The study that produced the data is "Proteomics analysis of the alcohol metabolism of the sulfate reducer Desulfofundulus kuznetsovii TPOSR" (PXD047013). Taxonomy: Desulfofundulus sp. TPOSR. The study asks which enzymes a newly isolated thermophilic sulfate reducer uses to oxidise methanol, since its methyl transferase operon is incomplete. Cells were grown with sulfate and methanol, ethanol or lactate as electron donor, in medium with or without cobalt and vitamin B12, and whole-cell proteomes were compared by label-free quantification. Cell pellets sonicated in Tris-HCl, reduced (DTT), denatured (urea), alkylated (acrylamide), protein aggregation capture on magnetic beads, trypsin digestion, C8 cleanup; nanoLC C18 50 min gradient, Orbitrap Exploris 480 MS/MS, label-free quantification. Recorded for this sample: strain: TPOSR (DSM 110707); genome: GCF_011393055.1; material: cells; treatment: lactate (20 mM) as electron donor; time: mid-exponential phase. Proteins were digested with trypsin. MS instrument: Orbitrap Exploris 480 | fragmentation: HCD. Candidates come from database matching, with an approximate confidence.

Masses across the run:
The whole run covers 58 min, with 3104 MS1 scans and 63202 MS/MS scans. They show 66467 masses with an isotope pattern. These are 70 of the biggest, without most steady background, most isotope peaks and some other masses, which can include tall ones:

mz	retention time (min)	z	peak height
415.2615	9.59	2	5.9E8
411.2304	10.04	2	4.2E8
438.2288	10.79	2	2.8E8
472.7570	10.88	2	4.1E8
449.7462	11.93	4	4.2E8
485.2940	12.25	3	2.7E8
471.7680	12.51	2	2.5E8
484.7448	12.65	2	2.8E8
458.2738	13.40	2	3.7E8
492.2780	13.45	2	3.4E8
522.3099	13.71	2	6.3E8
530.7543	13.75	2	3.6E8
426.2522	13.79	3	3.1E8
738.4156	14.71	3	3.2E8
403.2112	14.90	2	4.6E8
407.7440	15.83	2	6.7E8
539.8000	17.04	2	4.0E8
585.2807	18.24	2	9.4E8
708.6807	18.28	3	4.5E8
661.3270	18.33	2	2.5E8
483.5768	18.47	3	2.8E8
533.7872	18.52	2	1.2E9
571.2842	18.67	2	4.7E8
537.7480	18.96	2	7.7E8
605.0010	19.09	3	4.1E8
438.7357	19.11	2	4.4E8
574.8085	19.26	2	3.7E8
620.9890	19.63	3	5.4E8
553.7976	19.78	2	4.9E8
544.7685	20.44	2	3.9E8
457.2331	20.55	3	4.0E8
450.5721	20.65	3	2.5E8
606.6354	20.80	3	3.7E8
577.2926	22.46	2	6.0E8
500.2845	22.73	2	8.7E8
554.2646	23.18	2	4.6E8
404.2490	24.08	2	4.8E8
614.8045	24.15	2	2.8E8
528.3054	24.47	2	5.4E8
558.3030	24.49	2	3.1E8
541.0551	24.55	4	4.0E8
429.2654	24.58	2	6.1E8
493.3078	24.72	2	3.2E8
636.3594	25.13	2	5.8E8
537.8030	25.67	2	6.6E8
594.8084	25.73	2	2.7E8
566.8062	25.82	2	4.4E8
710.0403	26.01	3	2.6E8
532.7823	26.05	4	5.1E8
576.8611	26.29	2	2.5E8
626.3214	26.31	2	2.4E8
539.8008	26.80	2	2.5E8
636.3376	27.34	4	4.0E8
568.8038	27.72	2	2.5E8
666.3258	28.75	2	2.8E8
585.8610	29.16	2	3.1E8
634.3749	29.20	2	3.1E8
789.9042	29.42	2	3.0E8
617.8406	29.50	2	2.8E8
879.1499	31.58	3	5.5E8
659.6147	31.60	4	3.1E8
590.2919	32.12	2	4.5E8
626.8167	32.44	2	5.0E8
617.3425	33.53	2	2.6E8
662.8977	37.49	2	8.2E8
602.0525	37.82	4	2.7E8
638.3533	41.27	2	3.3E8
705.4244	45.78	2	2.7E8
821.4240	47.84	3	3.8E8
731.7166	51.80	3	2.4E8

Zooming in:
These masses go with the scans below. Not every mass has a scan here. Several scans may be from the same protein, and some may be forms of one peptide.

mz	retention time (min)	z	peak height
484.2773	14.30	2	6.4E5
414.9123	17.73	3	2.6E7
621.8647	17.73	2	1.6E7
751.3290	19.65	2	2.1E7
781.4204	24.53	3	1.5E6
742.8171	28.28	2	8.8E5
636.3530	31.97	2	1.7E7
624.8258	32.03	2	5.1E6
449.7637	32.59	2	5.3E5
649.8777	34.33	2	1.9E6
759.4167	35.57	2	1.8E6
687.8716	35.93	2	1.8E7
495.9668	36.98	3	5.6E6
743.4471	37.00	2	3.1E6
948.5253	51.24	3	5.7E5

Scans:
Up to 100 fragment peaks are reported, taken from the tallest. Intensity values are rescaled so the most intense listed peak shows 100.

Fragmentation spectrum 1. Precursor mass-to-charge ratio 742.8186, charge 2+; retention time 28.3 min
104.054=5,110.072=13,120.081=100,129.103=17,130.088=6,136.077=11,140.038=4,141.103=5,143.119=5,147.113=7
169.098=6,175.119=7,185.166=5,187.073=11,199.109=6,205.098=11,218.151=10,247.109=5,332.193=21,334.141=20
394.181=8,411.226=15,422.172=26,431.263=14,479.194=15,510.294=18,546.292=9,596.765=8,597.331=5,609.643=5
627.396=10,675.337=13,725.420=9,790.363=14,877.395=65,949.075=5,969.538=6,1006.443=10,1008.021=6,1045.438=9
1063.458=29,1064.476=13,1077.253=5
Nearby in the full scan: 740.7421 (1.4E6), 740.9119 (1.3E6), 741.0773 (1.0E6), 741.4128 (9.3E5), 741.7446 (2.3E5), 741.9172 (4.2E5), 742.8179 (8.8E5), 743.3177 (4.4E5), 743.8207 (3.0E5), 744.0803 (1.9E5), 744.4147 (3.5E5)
Assignment: [Gln->pyro-Glu]-QYFGESDEDVNAK (99%)
From: Triosephosphate isomerase (tpiA, A0A1M6C4Q7, Desulfofundulus thermosubterraneus)
Assignments:
imm F 120.081
y1-H2O 129.103
y1-NH3 130.088
imm Y 136.077
y1 147.113
int(GE) 187.073
int(FG) 205.098
y2 218.151
a2 247.109
y3 332.193
int(FGE) 334.141
a3 394.181
b3 422.172
y4 431.263
b4 479.194
y5 546.292
y11-H2O++ 596.765
y6 675.337
y7 790.363
y8 877.395
y9 1006.443
y10-H2O 1045.438
y10 1063.458

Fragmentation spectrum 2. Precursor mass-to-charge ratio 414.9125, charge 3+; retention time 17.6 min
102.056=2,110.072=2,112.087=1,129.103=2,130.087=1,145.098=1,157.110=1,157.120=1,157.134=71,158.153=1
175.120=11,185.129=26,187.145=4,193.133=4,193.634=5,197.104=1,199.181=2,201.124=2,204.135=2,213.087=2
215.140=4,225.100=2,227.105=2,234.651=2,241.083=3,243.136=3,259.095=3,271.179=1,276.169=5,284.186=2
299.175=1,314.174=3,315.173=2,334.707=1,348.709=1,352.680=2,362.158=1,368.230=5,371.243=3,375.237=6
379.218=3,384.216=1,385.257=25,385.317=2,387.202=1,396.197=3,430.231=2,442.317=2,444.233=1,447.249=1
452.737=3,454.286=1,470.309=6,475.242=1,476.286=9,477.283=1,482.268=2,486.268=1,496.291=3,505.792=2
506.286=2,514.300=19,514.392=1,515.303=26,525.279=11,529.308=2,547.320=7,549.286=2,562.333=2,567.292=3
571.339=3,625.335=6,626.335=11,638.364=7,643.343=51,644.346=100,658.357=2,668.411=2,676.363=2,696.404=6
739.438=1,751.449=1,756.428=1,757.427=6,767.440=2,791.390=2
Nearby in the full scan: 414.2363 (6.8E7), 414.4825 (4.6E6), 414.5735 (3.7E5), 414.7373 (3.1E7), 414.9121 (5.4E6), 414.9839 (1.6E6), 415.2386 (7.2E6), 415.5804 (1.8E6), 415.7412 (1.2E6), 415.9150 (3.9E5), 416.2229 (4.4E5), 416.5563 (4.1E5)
Assignment: TLRVPEATVTR (99%)
From: Redox-sensing transcriptional repressor Rex (rex, A0A1M6L7M0, Desulfofundulus thermosubterraneus)
Assignments:
imm E 102.056
imm R-NH3 112.087
y1-H2O 157.110
y1 175.120
a2 187.145
b2 215.140
y2 276.169
b5++ 284.186
b6++ 348.709
b3 371.243
y3 375.237
a4 442.317
b4 470.309
y4 476.286
y9-H2O++ 505.792
y9-NH3++ 506.286
y5-H2O 529.308
y5 547.320
y10-H2O++ 562.333
y10++ 571.339
y6-H2O 658.357
a6 668.411
y6 676.363
b6 696.404
b7 767.440
Looks chimeric with: ALEEPLR, charge 2, m/z 414.24; its peaks: b2 185.129, b3 314.174, y3 385.257, y4 514.300, y5 643.343, y6 756.428

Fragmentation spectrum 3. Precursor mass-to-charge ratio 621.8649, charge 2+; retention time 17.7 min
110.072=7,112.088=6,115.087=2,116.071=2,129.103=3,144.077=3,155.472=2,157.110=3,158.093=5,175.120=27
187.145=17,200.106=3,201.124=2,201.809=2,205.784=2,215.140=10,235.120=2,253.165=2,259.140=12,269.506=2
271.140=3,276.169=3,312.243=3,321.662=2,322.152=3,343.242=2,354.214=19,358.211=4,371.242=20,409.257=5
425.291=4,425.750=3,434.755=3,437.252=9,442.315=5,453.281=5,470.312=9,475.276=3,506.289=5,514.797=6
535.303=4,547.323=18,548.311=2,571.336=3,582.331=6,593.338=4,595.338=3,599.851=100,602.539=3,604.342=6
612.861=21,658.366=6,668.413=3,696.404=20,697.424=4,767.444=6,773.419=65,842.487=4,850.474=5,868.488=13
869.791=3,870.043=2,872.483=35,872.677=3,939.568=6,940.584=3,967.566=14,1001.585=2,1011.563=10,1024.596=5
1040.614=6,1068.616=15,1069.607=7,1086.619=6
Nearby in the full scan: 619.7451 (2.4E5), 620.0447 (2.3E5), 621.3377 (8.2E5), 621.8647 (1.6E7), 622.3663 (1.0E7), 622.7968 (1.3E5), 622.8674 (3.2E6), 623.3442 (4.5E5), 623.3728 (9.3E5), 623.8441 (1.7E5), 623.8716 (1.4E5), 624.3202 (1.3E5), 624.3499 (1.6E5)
Same neutral mass as scan 2, in a different charge state and at about the same time. Shared peaks include scan 2's b3, b4, b6, b7, y1, y2, y5 and y10++.
Assignment: TLRVPEATVTR (99%)
From: Redox-sensing transcriptional repressor Rex (rex, A0A1M6L7M0, Desulfofundulus thermosubterraneus)
Assignments:
imm R-NH3 112.088
y1-H2O 157.110
y1-NH3 158.093
y1 175.120
a2 187.145
int(TV) 201.124
b2 215.140
y2-NH3 259.140
y2 276.169
a3 343.242
b3-NH3 354.214
y3-NH3 358.211
b3 371.242
b8-H2O++ 425.750
b8++ 434.755
a4 442.315
b4-NH3 453.281
b4 470.312
b9-H2O++ 475.276
y9-NH3++ 506.289
y9++ 514.797
y5 547.323
y10++ 571.336
precursor-H2O++ 612.861
a6 668.413
b6 696.404
b7 767.444
y7 773.419
b8-H2O 850.474
b8 868.488
y8 872.483
a9 939.568
b9 967.566
y9-NH3 1011.563
a10 1040.614
b10 1068.616

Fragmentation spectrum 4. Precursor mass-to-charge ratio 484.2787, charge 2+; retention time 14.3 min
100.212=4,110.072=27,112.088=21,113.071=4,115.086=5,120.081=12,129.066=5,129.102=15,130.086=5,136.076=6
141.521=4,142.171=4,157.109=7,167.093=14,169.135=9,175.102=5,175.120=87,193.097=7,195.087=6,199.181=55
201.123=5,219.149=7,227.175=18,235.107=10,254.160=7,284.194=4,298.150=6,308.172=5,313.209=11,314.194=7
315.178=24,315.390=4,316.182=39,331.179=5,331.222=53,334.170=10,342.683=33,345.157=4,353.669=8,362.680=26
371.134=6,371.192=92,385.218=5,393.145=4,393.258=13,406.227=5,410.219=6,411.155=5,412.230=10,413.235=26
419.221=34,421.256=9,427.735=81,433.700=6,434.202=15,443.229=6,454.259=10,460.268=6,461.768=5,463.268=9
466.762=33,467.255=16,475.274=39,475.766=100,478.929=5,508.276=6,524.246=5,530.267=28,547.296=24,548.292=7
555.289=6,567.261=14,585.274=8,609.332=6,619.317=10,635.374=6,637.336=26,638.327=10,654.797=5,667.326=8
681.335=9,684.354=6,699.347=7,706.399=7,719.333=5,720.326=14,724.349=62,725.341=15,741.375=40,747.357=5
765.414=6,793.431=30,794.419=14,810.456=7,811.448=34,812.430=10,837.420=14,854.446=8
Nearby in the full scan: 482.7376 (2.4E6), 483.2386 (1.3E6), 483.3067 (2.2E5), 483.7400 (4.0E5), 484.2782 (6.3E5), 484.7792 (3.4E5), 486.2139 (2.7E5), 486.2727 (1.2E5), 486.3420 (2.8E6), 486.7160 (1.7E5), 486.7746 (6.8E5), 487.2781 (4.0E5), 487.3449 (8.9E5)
Assignment: ILGHSERR (99%)
From: Triosephosphate isomerase (tpiA, A0A1M6C4Q7, Desulfofundulus thermosubterraneus)
Assignments:
imm H 110.072
imm R-NH3 112.088
y1-H2O 157.109
int(GH-CO) 167.093
y1 175.120
int(GH) 195.087
a2 199.181
b2 227.175
b3 284.194
int(LGH) 308.172
y2-H2O 313.209
y2-NH3 314.194
y2 331.222
y5-NH3++ 334.170
y5++ 342.683
y6-NH3++ 362.680
y6++ 371.192
y7-NH3++ 419.221
b4 421.256
y7++ 427.735
y3-NH3 443.229
y3 460.268
precursor-H2O++ 475.274
precursor-NH3++ 475.766
y4-NH3 530.267
y4 547.296
b6-H2O 619.317
b6 637.336
y5-NH3 667.326
y5 684.354
y6-NH3 724.349
y6 741.375
b7 793.431
y7-NH3 837.420
y7 854.446

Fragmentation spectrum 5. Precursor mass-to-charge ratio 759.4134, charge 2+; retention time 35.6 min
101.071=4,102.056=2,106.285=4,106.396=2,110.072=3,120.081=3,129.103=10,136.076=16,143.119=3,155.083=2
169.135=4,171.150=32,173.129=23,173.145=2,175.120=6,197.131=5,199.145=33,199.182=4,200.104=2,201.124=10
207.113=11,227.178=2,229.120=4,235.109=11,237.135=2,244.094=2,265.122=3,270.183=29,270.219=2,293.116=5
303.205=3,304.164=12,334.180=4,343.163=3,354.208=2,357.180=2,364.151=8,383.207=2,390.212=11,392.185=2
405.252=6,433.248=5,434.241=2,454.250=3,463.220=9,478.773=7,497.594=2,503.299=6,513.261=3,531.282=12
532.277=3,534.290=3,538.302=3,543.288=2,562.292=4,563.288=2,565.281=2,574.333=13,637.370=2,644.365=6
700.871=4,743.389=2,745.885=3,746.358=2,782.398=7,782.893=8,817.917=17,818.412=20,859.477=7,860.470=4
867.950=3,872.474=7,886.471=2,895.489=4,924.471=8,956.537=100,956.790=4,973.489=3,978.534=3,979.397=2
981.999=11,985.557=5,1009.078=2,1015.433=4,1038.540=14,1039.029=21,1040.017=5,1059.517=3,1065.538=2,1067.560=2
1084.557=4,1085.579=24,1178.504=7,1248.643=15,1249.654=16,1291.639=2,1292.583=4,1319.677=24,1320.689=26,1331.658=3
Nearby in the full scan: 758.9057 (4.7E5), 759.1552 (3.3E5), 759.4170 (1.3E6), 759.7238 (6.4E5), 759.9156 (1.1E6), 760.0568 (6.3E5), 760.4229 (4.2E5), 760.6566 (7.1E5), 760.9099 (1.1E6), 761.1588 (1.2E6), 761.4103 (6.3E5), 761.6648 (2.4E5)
Assignment: VVAYEPVWAIGTGR (99%)
From: Triosephosphate isomerase (tpiA, A0A1M6C4Q7, Desulfofundulus thermosubterraneus)
Assignments:
imm E 102.056
imm Y 136.076
int(PV-CO) 169.135
a2 171.150
y1 175.120
int(PV) 197.131
b2 199.145
int(AY-CO) 207.113
int(AY) 235.109
int(YE-CO) 265.122
b3 270.183
int(YE) 293.116
int(VAY) 334.180
int(AYE) 364.151
int(PVW) 383.207
y4 390.212
a4 405.252
b4 433.248
int(PVWA) 454.250
int(VAYE) 463.220
y9++ 478.773
y5 503.299
y10-H2O++ 534.290
y10++ 543.288
b5 562.292
y6 574.333
y13-H2O++ 700.871
y7-NH3 743.389
y8 859.477
y9 956.537
y10-H2O 1067.560
y10 1085.579
y11 1248.643
y11 iso1 1249.654
y12 1319.677
y12 iso1 1320.689

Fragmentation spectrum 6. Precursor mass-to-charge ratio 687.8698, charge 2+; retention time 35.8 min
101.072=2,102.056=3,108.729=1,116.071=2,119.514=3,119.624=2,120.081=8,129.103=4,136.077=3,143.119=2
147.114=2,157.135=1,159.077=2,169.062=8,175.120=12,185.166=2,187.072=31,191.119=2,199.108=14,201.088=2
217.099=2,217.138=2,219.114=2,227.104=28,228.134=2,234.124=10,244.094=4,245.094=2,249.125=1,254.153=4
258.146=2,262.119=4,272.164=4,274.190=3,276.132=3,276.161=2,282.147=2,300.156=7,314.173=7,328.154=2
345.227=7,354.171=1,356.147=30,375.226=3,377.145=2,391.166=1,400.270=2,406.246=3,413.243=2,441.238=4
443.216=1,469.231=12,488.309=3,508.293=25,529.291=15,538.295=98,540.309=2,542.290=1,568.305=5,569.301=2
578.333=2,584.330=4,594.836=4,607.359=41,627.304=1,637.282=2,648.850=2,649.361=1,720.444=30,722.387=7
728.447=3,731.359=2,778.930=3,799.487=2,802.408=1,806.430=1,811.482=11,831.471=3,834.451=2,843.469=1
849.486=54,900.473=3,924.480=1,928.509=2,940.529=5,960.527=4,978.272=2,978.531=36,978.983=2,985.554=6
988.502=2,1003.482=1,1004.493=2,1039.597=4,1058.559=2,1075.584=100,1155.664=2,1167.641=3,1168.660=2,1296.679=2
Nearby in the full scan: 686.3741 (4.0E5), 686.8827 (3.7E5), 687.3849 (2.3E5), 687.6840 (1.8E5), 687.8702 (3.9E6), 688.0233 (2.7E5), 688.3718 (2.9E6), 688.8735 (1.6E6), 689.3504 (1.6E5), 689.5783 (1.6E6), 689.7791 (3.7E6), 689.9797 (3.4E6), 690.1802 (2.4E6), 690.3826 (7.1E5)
Assignment: EGLPEEIVYAVR (99%)
From: HD/PDEase domain-containing protein (SAMN02745219_00602, A0A1M6C5E8, Desulfofundulus thermosubterraneus)
Assignments:
a1 102.056
imm Y 136.077
a2 159.077
b2-H2O 169.062
y1 175.120
b2 187.072
int(PE-CO) 199.108
int(PE) 227.104
a3 272.164
y2 274.190
b3-H2O 282.147
b3 300.156
y3 345.227
int(PEE) 356.147
int(LPEE) 469.231
y4 508.293
y9-H2O++ 529.291
y9++ 538.295
int(PEEIV) 568.305
y10++ 594.836
y5 607.359
b6-H2O 637.282
y6 720.444
y7-H2O 831.471
y7 849.486
y8-H2O 960.527
y8 978.531
y9-NH3 1058.559
y9 1075.584

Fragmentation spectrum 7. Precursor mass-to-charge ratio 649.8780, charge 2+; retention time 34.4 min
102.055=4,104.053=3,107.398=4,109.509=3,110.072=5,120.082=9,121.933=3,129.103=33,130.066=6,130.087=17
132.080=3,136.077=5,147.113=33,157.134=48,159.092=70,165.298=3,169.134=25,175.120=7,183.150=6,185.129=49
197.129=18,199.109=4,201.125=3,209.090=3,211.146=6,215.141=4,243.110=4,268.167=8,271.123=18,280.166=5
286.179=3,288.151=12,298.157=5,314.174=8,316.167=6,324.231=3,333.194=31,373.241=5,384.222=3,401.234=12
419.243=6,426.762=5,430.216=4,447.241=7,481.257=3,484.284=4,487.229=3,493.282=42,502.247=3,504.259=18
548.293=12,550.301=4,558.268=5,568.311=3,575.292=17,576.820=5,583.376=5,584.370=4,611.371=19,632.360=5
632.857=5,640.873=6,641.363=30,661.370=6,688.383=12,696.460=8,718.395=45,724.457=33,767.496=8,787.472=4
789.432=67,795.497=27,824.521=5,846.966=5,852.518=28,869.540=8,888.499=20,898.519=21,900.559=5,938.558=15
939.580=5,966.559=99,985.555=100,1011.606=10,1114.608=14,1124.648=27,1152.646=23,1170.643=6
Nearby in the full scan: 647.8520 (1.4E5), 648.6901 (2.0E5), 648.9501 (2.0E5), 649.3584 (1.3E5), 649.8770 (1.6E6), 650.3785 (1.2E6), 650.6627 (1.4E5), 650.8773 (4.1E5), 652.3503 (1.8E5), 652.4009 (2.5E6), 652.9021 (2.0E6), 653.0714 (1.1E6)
Assignment: MRIPLLAGNWK (99%)
From: Triosephosphate isomerase (tpiA, A0A1M6C4Q7, Desulfofundulus thermosubterraneus)
Assignments:
imm M 104.053
y1-H2O 129.103
y1-NH3 130.087
y1 147.113
int(LA-CO) 157.134
imm W 159.092
int(IP-CO) 183.150
int(LA) 185.129
int(IP) 211.146
int(AGN) 243.110
b2-NH3 271.123
b2 288.151
y2-NH3 316.167
int(IPL) 324.231
y2 333.194
a3 373.241
b3 401.234
b8++ 426.762
y3-NH3 430.216
y3 447.241
b4-NH3 481.257
y4-NH3 487.229
y4 504.259
y5-NH3 558.268
b10-NH3++ 568.311
y5 575.292
b10++ 576.820
a5 583.376
b5 611.371
precursor-H2O++ 640.873
precursor-NH3++ 641.363
y6 688.383
a6 696.460
b6 724.457
a7 767.496
b7 795.497
a8 824.521
b8 852.518
y8 898.519
b9 966.559
y9 1011.606
a10 1124.648
b10 1152.646

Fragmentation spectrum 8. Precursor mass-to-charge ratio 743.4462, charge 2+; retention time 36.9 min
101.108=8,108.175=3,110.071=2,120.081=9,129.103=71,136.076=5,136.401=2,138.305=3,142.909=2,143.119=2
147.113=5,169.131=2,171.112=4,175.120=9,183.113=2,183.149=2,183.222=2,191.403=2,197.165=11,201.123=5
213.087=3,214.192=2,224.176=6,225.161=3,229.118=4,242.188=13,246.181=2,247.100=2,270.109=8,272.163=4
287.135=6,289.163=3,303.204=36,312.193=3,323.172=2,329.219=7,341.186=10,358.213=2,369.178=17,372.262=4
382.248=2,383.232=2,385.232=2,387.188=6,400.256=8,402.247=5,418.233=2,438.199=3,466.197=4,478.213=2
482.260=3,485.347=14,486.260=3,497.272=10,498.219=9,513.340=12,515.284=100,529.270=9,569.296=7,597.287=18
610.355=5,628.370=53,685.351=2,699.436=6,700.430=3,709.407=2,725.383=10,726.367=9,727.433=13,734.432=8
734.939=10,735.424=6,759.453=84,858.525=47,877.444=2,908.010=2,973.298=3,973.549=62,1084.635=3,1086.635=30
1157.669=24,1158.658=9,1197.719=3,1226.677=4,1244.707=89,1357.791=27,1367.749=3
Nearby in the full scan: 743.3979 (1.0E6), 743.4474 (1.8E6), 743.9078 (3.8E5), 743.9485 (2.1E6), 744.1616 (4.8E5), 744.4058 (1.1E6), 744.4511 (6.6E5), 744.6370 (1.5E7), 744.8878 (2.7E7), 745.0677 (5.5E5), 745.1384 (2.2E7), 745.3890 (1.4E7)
Assignment: KLSAIDVPFLLNR (99%)
From: HD/PDEase domain-containing protein (SAMN02745219_00602, A0A1M6C5E8, Desulfofundulus thermosubterraneus)
Assignments:
a1 101.108
imm F 120.081
y1 175.120
int(LS-H2O) 183.113
int(LS) 201.123
a2 214.192
b2-H2O 224.176
b2-NH3 225.161
int(ID) 229.118
b2 242.188
int(LSA) 272.163
y2 289.163
b3-NH3 312.193
b3 329.219
int(PFL) 358.213
a4 372.262
b4-H2O 382.248
b4-NH3 383.232
int(SAID) 387.188
b4 400.256
y3 402.247
a5 485.347
b5 513.340
b6-H2O 610.355
b6 628.370
b7 727.433
precursor-H2O++ 734.432
precursor-NH3++ 734.939
y6 759.453
y7 858.525
y8 973.549
b10 1084.635
y9 1086.635
y10 1157.669
b11 1197.719
y11-H2O 1226.677
y11 1244.707
y12 1357.791

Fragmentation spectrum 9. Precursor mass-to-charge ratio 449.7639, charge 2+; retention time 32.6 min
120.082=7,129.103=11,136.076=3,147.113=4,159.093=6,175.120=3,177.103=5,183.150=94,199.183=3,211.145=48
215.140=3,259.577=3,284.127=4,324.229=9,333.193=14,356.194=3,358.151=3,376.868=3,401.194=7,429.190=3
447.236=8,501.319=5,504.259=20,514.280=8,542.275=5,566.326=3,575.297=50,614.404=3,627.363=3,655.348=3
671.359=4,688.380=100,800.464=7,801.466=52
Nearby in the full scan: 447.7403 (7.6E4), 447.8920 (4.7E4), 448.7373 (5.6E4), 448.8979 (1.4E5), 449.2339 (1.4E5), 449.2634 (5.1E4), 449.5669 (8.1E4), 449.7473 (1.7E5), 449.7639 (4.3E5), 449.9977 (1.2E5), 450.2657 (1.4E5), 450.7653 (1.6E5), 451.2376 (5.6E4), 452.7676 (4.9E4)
Against scan 7, the neutral mass is about 400.23 Da lighter. The peaks in common include that scan's y1, y2, y3, y4, y5 and y6. Moved by the same mass: that scan's b5 to 211.145 (b2 here), b6 to 324.229 (b3 here).
Assignment: PLLAGNWK (99%)
From: Triosephosphate isomerase (tpiA, A0A1M6C4Q7, Desulfofundulus thermosubterraneus)
Assignments:
y1-H2O 129.103
y1 147.113
imm W 159.093
a2 183.150
b2 211.145
b3 324.229
y2 333.193
int(LAGN) 356.194
int(GNW) 358.151
int(AGNW) 429.190
y3 447.236
y4 504.259
y5 575.297
y6-NH3 671.359
y6 688.380
y7 801.466

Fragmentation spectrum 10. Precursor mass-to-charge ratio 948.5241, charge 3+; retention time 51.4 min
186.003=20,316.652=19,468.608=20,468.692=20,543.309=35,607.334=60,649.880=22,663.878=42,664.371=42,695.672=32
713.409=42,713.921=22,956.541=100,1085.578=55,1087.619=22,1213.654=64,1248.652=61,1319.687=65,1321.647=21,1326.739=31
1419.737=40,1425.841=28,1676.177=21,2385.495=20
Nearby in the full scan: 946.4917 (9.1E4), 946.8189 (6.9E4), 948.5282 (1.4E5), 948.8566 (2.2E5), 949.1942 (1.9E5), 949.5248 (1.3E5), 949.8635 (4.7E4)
Against scan 5, the neutral mass is about 1325.74 Da heavier. Recurring here: that scan's y9, y11 and y12.
Assignment: RSLAGLSSAELAGLVVAYEPVWAIGTGR (90%)
From: Triosephosphate isomerase (tpiA, A0A1M6C4Q7, Desulfofundulus thermosubterraneus)
Assignments:
b11++ 543.309
b13++ 607.334
b14++ 663.878
b15++ 713.409
y9 956.541
b11 1085.578
b13 1213.654
y11 1248.652
y12 1319.687
b14 1326.739
b15 1425.841

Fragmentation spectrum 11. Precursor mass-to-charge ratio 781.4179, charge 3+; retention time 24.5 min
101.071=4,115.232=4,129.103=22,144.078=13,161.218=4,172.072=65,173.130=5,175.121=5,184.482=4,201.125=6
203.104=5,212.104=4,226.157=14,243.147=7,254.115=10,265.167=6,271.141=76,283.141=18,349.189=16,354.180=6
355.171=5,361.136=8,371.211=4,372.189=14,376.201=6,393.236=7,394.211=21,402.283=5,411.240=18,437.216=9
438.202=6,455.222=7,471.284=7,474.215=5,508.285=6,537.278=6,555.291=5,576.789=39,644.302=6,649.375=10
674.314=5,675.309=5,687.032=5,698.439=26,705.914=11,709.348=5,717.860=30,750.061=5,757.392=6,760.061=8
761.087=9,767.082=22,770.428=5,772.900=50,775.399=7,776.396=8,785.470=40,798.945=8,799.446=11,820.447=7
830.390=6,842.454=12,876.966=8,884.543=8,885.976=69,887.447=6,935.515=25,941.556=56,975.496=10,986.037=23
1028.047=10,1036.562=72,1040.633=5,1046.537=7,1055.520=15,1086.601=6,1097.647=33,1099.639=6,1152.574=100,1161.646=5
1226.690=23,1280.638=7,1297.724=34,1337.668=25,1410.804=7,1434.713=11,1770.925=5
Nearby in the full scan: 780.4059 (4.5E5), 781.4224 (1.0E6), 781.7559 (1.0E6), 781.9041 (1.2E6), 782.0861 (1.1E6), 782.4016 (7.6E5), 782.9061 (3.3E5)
Assignment: NGVTTVSSGEIAEGVGVSPAQVRK (99%)
From: Redox-sensing transcriptional repressor Rex (rex, A0A1M6L7M0, Desulfofundulus thermosubterraneus)
Assignments:
imm Q 101.071
y1-H2O 129.103
a2 144.078
b2 172.072
int(VT-CO) 173.130
int(VT) 201.125
int(TT) 203.104
a3 243.147
b3-NH3 254.115
b3 271.141
b4-H2O 354.180
int(SSGE) 361.136
b4 372.189
y7++ 393.236
y3 402.283
b5-H2O 455.222
y9++ 471.284
y13++ 649.375
y6 698.439
y14++ 705.914
y15++ 770.428
precursor-H2O+++ 775.399
y7 785.470
y16++ 798.945
y16++ iso1 799.446
y17++ 842.454
y18-H2O++ 876.966
y8 884.543
y18++ 885.976
y19++ 935.515
y9 941.556
y20++ 986.037
y21-NH3++ 1028.047
y21++ 1036.562
y10 1040.633
y11 1097.647
y12 1226.690
y13 1297.724
y14 1410.804
y18 1770.925
Looks chimeric with: KPGQPPSYTEVFGR, charge 2, m/z 781.91; its peaks: y1 175.121, b2 226.157, b4 411.240, y9 1055.520, y10 1152.574, y11 1280.638, y13 1434.713

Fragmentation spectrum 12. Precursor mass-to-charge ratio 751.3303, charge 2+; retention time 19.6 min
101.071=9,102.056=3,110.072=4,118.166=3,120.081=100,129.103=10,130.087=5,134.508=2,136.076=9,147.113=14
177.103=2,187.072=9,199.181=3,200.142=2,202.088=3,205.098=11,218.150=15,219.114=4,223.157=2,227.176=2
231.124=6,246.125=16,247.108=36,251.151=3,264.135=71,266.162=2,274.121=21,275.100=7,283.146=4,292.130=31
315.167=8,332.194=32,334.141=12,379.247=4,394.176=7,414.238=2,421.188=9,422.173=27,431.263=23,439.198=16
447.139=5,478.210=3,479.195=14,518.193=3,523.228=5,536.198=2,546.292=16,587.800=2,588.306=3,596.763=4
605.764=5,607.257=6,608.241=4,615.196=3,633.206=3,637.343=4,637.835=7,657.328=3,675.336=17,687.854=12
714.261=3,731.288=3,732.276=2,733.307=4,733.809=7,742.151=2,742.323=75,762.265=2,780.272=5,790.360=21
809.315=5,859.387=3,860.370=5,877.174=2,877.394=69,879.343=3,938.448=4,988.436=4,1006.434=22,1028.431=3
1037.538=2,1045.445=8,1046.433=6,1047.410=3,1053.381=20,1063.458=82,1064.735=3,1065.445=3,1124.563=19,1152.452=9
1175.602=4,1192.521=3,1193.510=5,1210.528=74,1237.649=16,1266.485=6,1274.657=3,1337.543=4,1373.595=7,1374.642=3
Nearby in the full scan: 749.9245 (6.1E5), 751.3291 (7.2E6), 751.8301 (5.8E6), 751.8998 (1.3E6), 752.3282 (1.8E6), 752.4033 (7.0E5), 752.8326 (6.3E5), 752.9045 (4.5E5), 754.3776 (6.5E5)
Against scan 1, this peptide measures about 17.02 Da heavier. Shared peaks include scan 1's y3, y4, y5, y6, y7, y8, y9 and y10. Moved by the same mass: that scan's b3 to 439.198.
Assignment: QYFGESDEDVNAK (99%)
From: Triosephosphate isomerase (tpiA, A0A1M6C4Q7, Desulfofundulus thermosubterraneus)
Assignments:
a1 101.071
imm E 102.056
imm F 120.081
y1-H2O 129.103
y1-NH3 130.087
imm Y 136.076
y1 147.113
int(FG-CO) 177.103
int(GE) 187.072
y2-H2O 200.142
int(FG) 205.098
y2 218.150
a2 264.135
b2-H2O 274.121
b2 292.130
y3-NH3 315.167
y3 332.194
int(FGE) 334.141
y4-NH3 414.238
b3-H2O 421.188
b3-NH3 422.173
y4 431.263
b3 439.198
int(SDED) 447.139
b4-H2O 478.210
b4-NH3 479.195
y10-H2O++ 523.228
y5 546.292
y11-H2O++ 596.763
y11++ 605.764
b5-H2O 607.257
b5-NH3 608.241
y6-H2O 657.328
y6 675.336
precursor-H2O++ 742.323
y7 790.360
b7-H2O 809.315
y8-H2O 859.387
y8-NH3 860.370
y8 877.394
y9 1006.434
y10-H2O 1045.445
y10-NH3 1046.433
b9-H2O 1053.381
y10 1063.458
b10-H2O 1152.452
y11-H2O 1192.521
y11-NH3 1193.510
y11 1210.528
b11-H2O 1266.485
b12-H2O 1337.543
y12 1373.595

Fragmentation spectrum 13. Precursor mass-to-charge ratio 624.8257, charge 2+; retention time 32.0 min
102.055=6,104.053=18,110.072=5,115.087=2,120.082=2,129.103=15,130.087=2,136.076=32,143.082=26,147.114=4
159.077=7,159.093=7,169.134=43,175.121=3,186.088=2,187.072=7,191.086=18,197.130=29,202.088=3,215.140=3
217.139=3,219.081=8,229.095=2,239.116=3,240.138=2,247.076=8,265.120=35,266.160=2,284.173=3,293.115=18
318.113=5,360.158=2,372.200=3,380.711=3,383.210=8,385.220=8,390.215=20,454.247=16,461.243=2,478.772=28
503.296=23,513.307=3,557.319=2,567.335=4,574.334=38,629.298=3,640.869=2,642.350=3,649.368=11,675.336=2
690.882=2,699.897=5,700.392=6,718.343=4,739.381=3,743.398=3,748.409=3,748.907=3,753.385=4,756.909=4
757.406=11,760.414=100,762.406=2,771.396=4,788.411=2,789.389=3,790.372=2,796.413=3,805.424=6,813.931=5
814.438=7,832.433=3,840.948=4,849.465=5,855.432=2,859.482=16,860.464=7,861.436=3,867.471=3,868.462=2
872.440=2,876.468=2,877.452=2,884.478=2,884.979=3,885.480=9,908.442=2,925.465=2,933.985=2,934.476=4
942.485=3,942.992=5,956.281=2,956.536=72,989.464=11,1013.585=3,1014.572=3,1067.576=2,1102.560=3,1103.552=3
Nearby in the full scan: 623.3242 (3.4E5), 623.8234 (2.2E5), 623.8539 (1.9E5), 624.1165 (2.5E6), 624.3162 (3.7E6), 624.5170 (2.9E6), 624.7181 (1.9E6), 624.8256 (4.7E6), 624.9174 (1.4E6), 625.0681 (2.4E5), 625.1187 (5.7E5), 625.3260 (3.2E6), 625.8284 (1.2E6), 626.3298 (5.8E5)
Relative to scan 5, this peptide measures about 269.18 Da lighter. Recurring here: that scan's y1, y4, y5, y6, y8, y9 and y9++. Shifted by that mass: scan 5's b5 to 293.115 (b2 here).
Assignment: YEPVWAIGTGR (99%)
From: Triosephosphate isomerase (tpiA, A0A1M6C4Q7, Desulfofundulus thermosubterraneus)
Assignments:
imm E 102.055
imm Y 136.076
int(GT) 159.077
imm W 159.093
int(PV-CO) 169.134
y1 175.121
int(PV) 197.130
a2 265.120
b2 293.115
y4-H2O 372.200
y7++ 380.711
int(PVW) 383.210
y4 390.215
int(PVWA) 454.247
y9++ 478.772
y5 503.296
int(PVWAI) 567.335
y6 574.334
y7 760.414
y8 859.482
y9 956.536
y10-H2O 1067.576

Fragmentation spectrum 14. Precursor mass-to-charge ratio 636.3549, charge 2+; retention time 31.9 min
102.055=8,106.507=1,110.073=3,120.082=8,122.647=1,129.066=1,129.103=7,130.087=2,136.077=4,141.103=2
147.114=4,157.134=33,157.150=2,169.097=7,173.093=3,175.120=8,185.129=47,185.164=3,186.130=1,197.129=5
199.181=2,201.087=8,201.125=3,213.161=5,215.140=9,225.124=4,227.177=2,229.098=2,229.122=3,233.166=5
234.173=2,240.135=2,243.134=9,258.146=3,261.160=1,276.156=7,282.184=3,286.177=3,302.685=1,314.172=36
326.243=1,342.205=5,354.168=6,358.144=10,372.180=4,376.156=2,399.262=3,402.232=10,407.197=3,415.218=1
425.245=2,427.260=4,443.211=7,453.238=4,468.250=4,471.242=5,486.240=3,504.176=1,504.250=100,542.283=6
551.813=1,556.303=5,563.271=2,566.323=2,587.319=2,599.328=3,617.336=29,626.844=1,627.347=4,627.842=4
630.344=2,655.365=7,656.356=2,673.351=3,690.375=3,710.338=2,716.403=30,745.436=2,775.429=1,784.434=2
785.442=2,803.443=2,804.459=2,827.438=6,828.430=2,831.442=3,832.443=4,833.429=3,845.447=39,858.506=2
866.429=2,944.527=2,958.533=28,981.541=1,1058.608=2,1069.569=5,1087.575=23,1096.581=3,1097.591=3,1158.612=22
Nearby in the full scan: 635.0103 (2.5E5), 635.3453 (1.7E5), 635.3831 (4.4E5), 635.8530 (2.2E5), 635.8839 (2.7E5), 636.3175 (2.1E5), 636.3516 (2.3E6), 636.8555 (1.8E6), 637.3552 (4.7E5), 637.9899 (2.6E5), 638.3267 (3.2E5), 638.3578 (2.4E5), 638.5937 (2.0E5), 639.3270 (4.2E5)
Assignment: IAELEVLPMEK (99%)
From: Redox-sensing transcriptional repressor Rex (rex, A0A1M6L7M0, Desulfofundulus thermosubterraneus)
Assignments:
imm E 102.055
y1-H2O 129.103
y1-NH3 130.087
y1 147.114
a2 157.134
int(AE-CO) 173.093
b2 185.129
int(VL-CO) 185.164
int(AE) 201.087
int(VL) 213.161
int(EL-CO) 215.140
int(EL-H2O) 225.124
int(EL) 243.134
y2-H2O 258.146
y2 276.156
a3 286.177
b3 314.172
int(LEV) 342.205
int(ELE-H2O) 354.168
int(PME) 358.144
int(ELE) 372.180
a4 399.262
y3 407.197
b4 427.260
y4-H2O 486.240
y4 504.250
b5 556.303
y5-H2O 599.328
y5 617.336
precursor-H2O++ 627.347
precursor-NH3++ 627.842
b6 655.365
y6 716.403
y7-H2O 827.438
y7 845.447
y8 958.533
y9-H2O 1069.569
y9 1087.575
y10 1158.612

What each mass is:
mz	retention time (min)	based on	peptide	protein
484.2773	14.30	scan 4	ILGHSERR	tpiA
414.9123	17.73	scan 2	TLRVPEATVTR	rex
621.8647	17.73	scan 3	TLRVPEATVTR	rex
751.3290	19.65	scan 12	QYFGESDEDVNAK	tpiA
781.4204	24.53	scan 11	NGVTTVSSGEIAEGVGVSPAQVRK	rex
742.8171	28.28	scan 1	[Gln->pyro-Glu]-QYFGESDEDVNAK	tpiA
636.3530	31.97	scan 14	IAELEVLPMEK	rex
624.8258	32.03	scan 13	YEPVWAIGTGR	tpiA
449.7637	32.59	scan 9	PLLAGNWK	tpiA
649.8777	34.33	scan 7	MRIPLLAGNWK	tpiA
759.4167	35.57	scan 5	VVAYEPVWAIGTGR	tpiA
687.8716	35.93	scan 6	EGLPEEIVYAVR	HD/PDEase domain-containing protein (A0A1M6C5E8)
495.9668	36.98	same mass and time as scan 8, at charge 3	KLSAIDVPFLLNR	HD/PDEase domain-containing protein (A0A1M6C5E8)
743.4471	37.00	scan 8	KLSAIDVPFLLNR	HD/PDEase domain-containing protein (A0A1M6C5E8)
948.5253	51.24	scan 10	RSLAGLSSAELAGLVVAYEPVWAIGTGR	tpiA

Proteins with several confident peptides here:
- Scans 1, 4, 5, 7, 9, 10, 12 and 13: 7 peptides of Triosephosphate isomerase (tpiA, A0A1M6C4Q7, Desulfofundulus thermosubterraneus). These scans cover residues 1-11, 92-112 and 149-176 of its 253 residues.
- Scans 2, 3, 11 and 14: 3 peptides of Redox-sensing transcriptional repressor Rex (rex, A0A1M6L7M0, Desulfofundulus thermosubterraneus). These scans cover residues 3-13, 27-50 and 126-136 of its 213 residues.
- Scans 6 and 8: 2 peptides of HD/PDEase domain-containing protein (SAMN02745219_00602, A0A1M6C5E8, Desulfofundulus thermosubterraneus). These scans cover residues 76-87 and 126-138 of its 183 residues.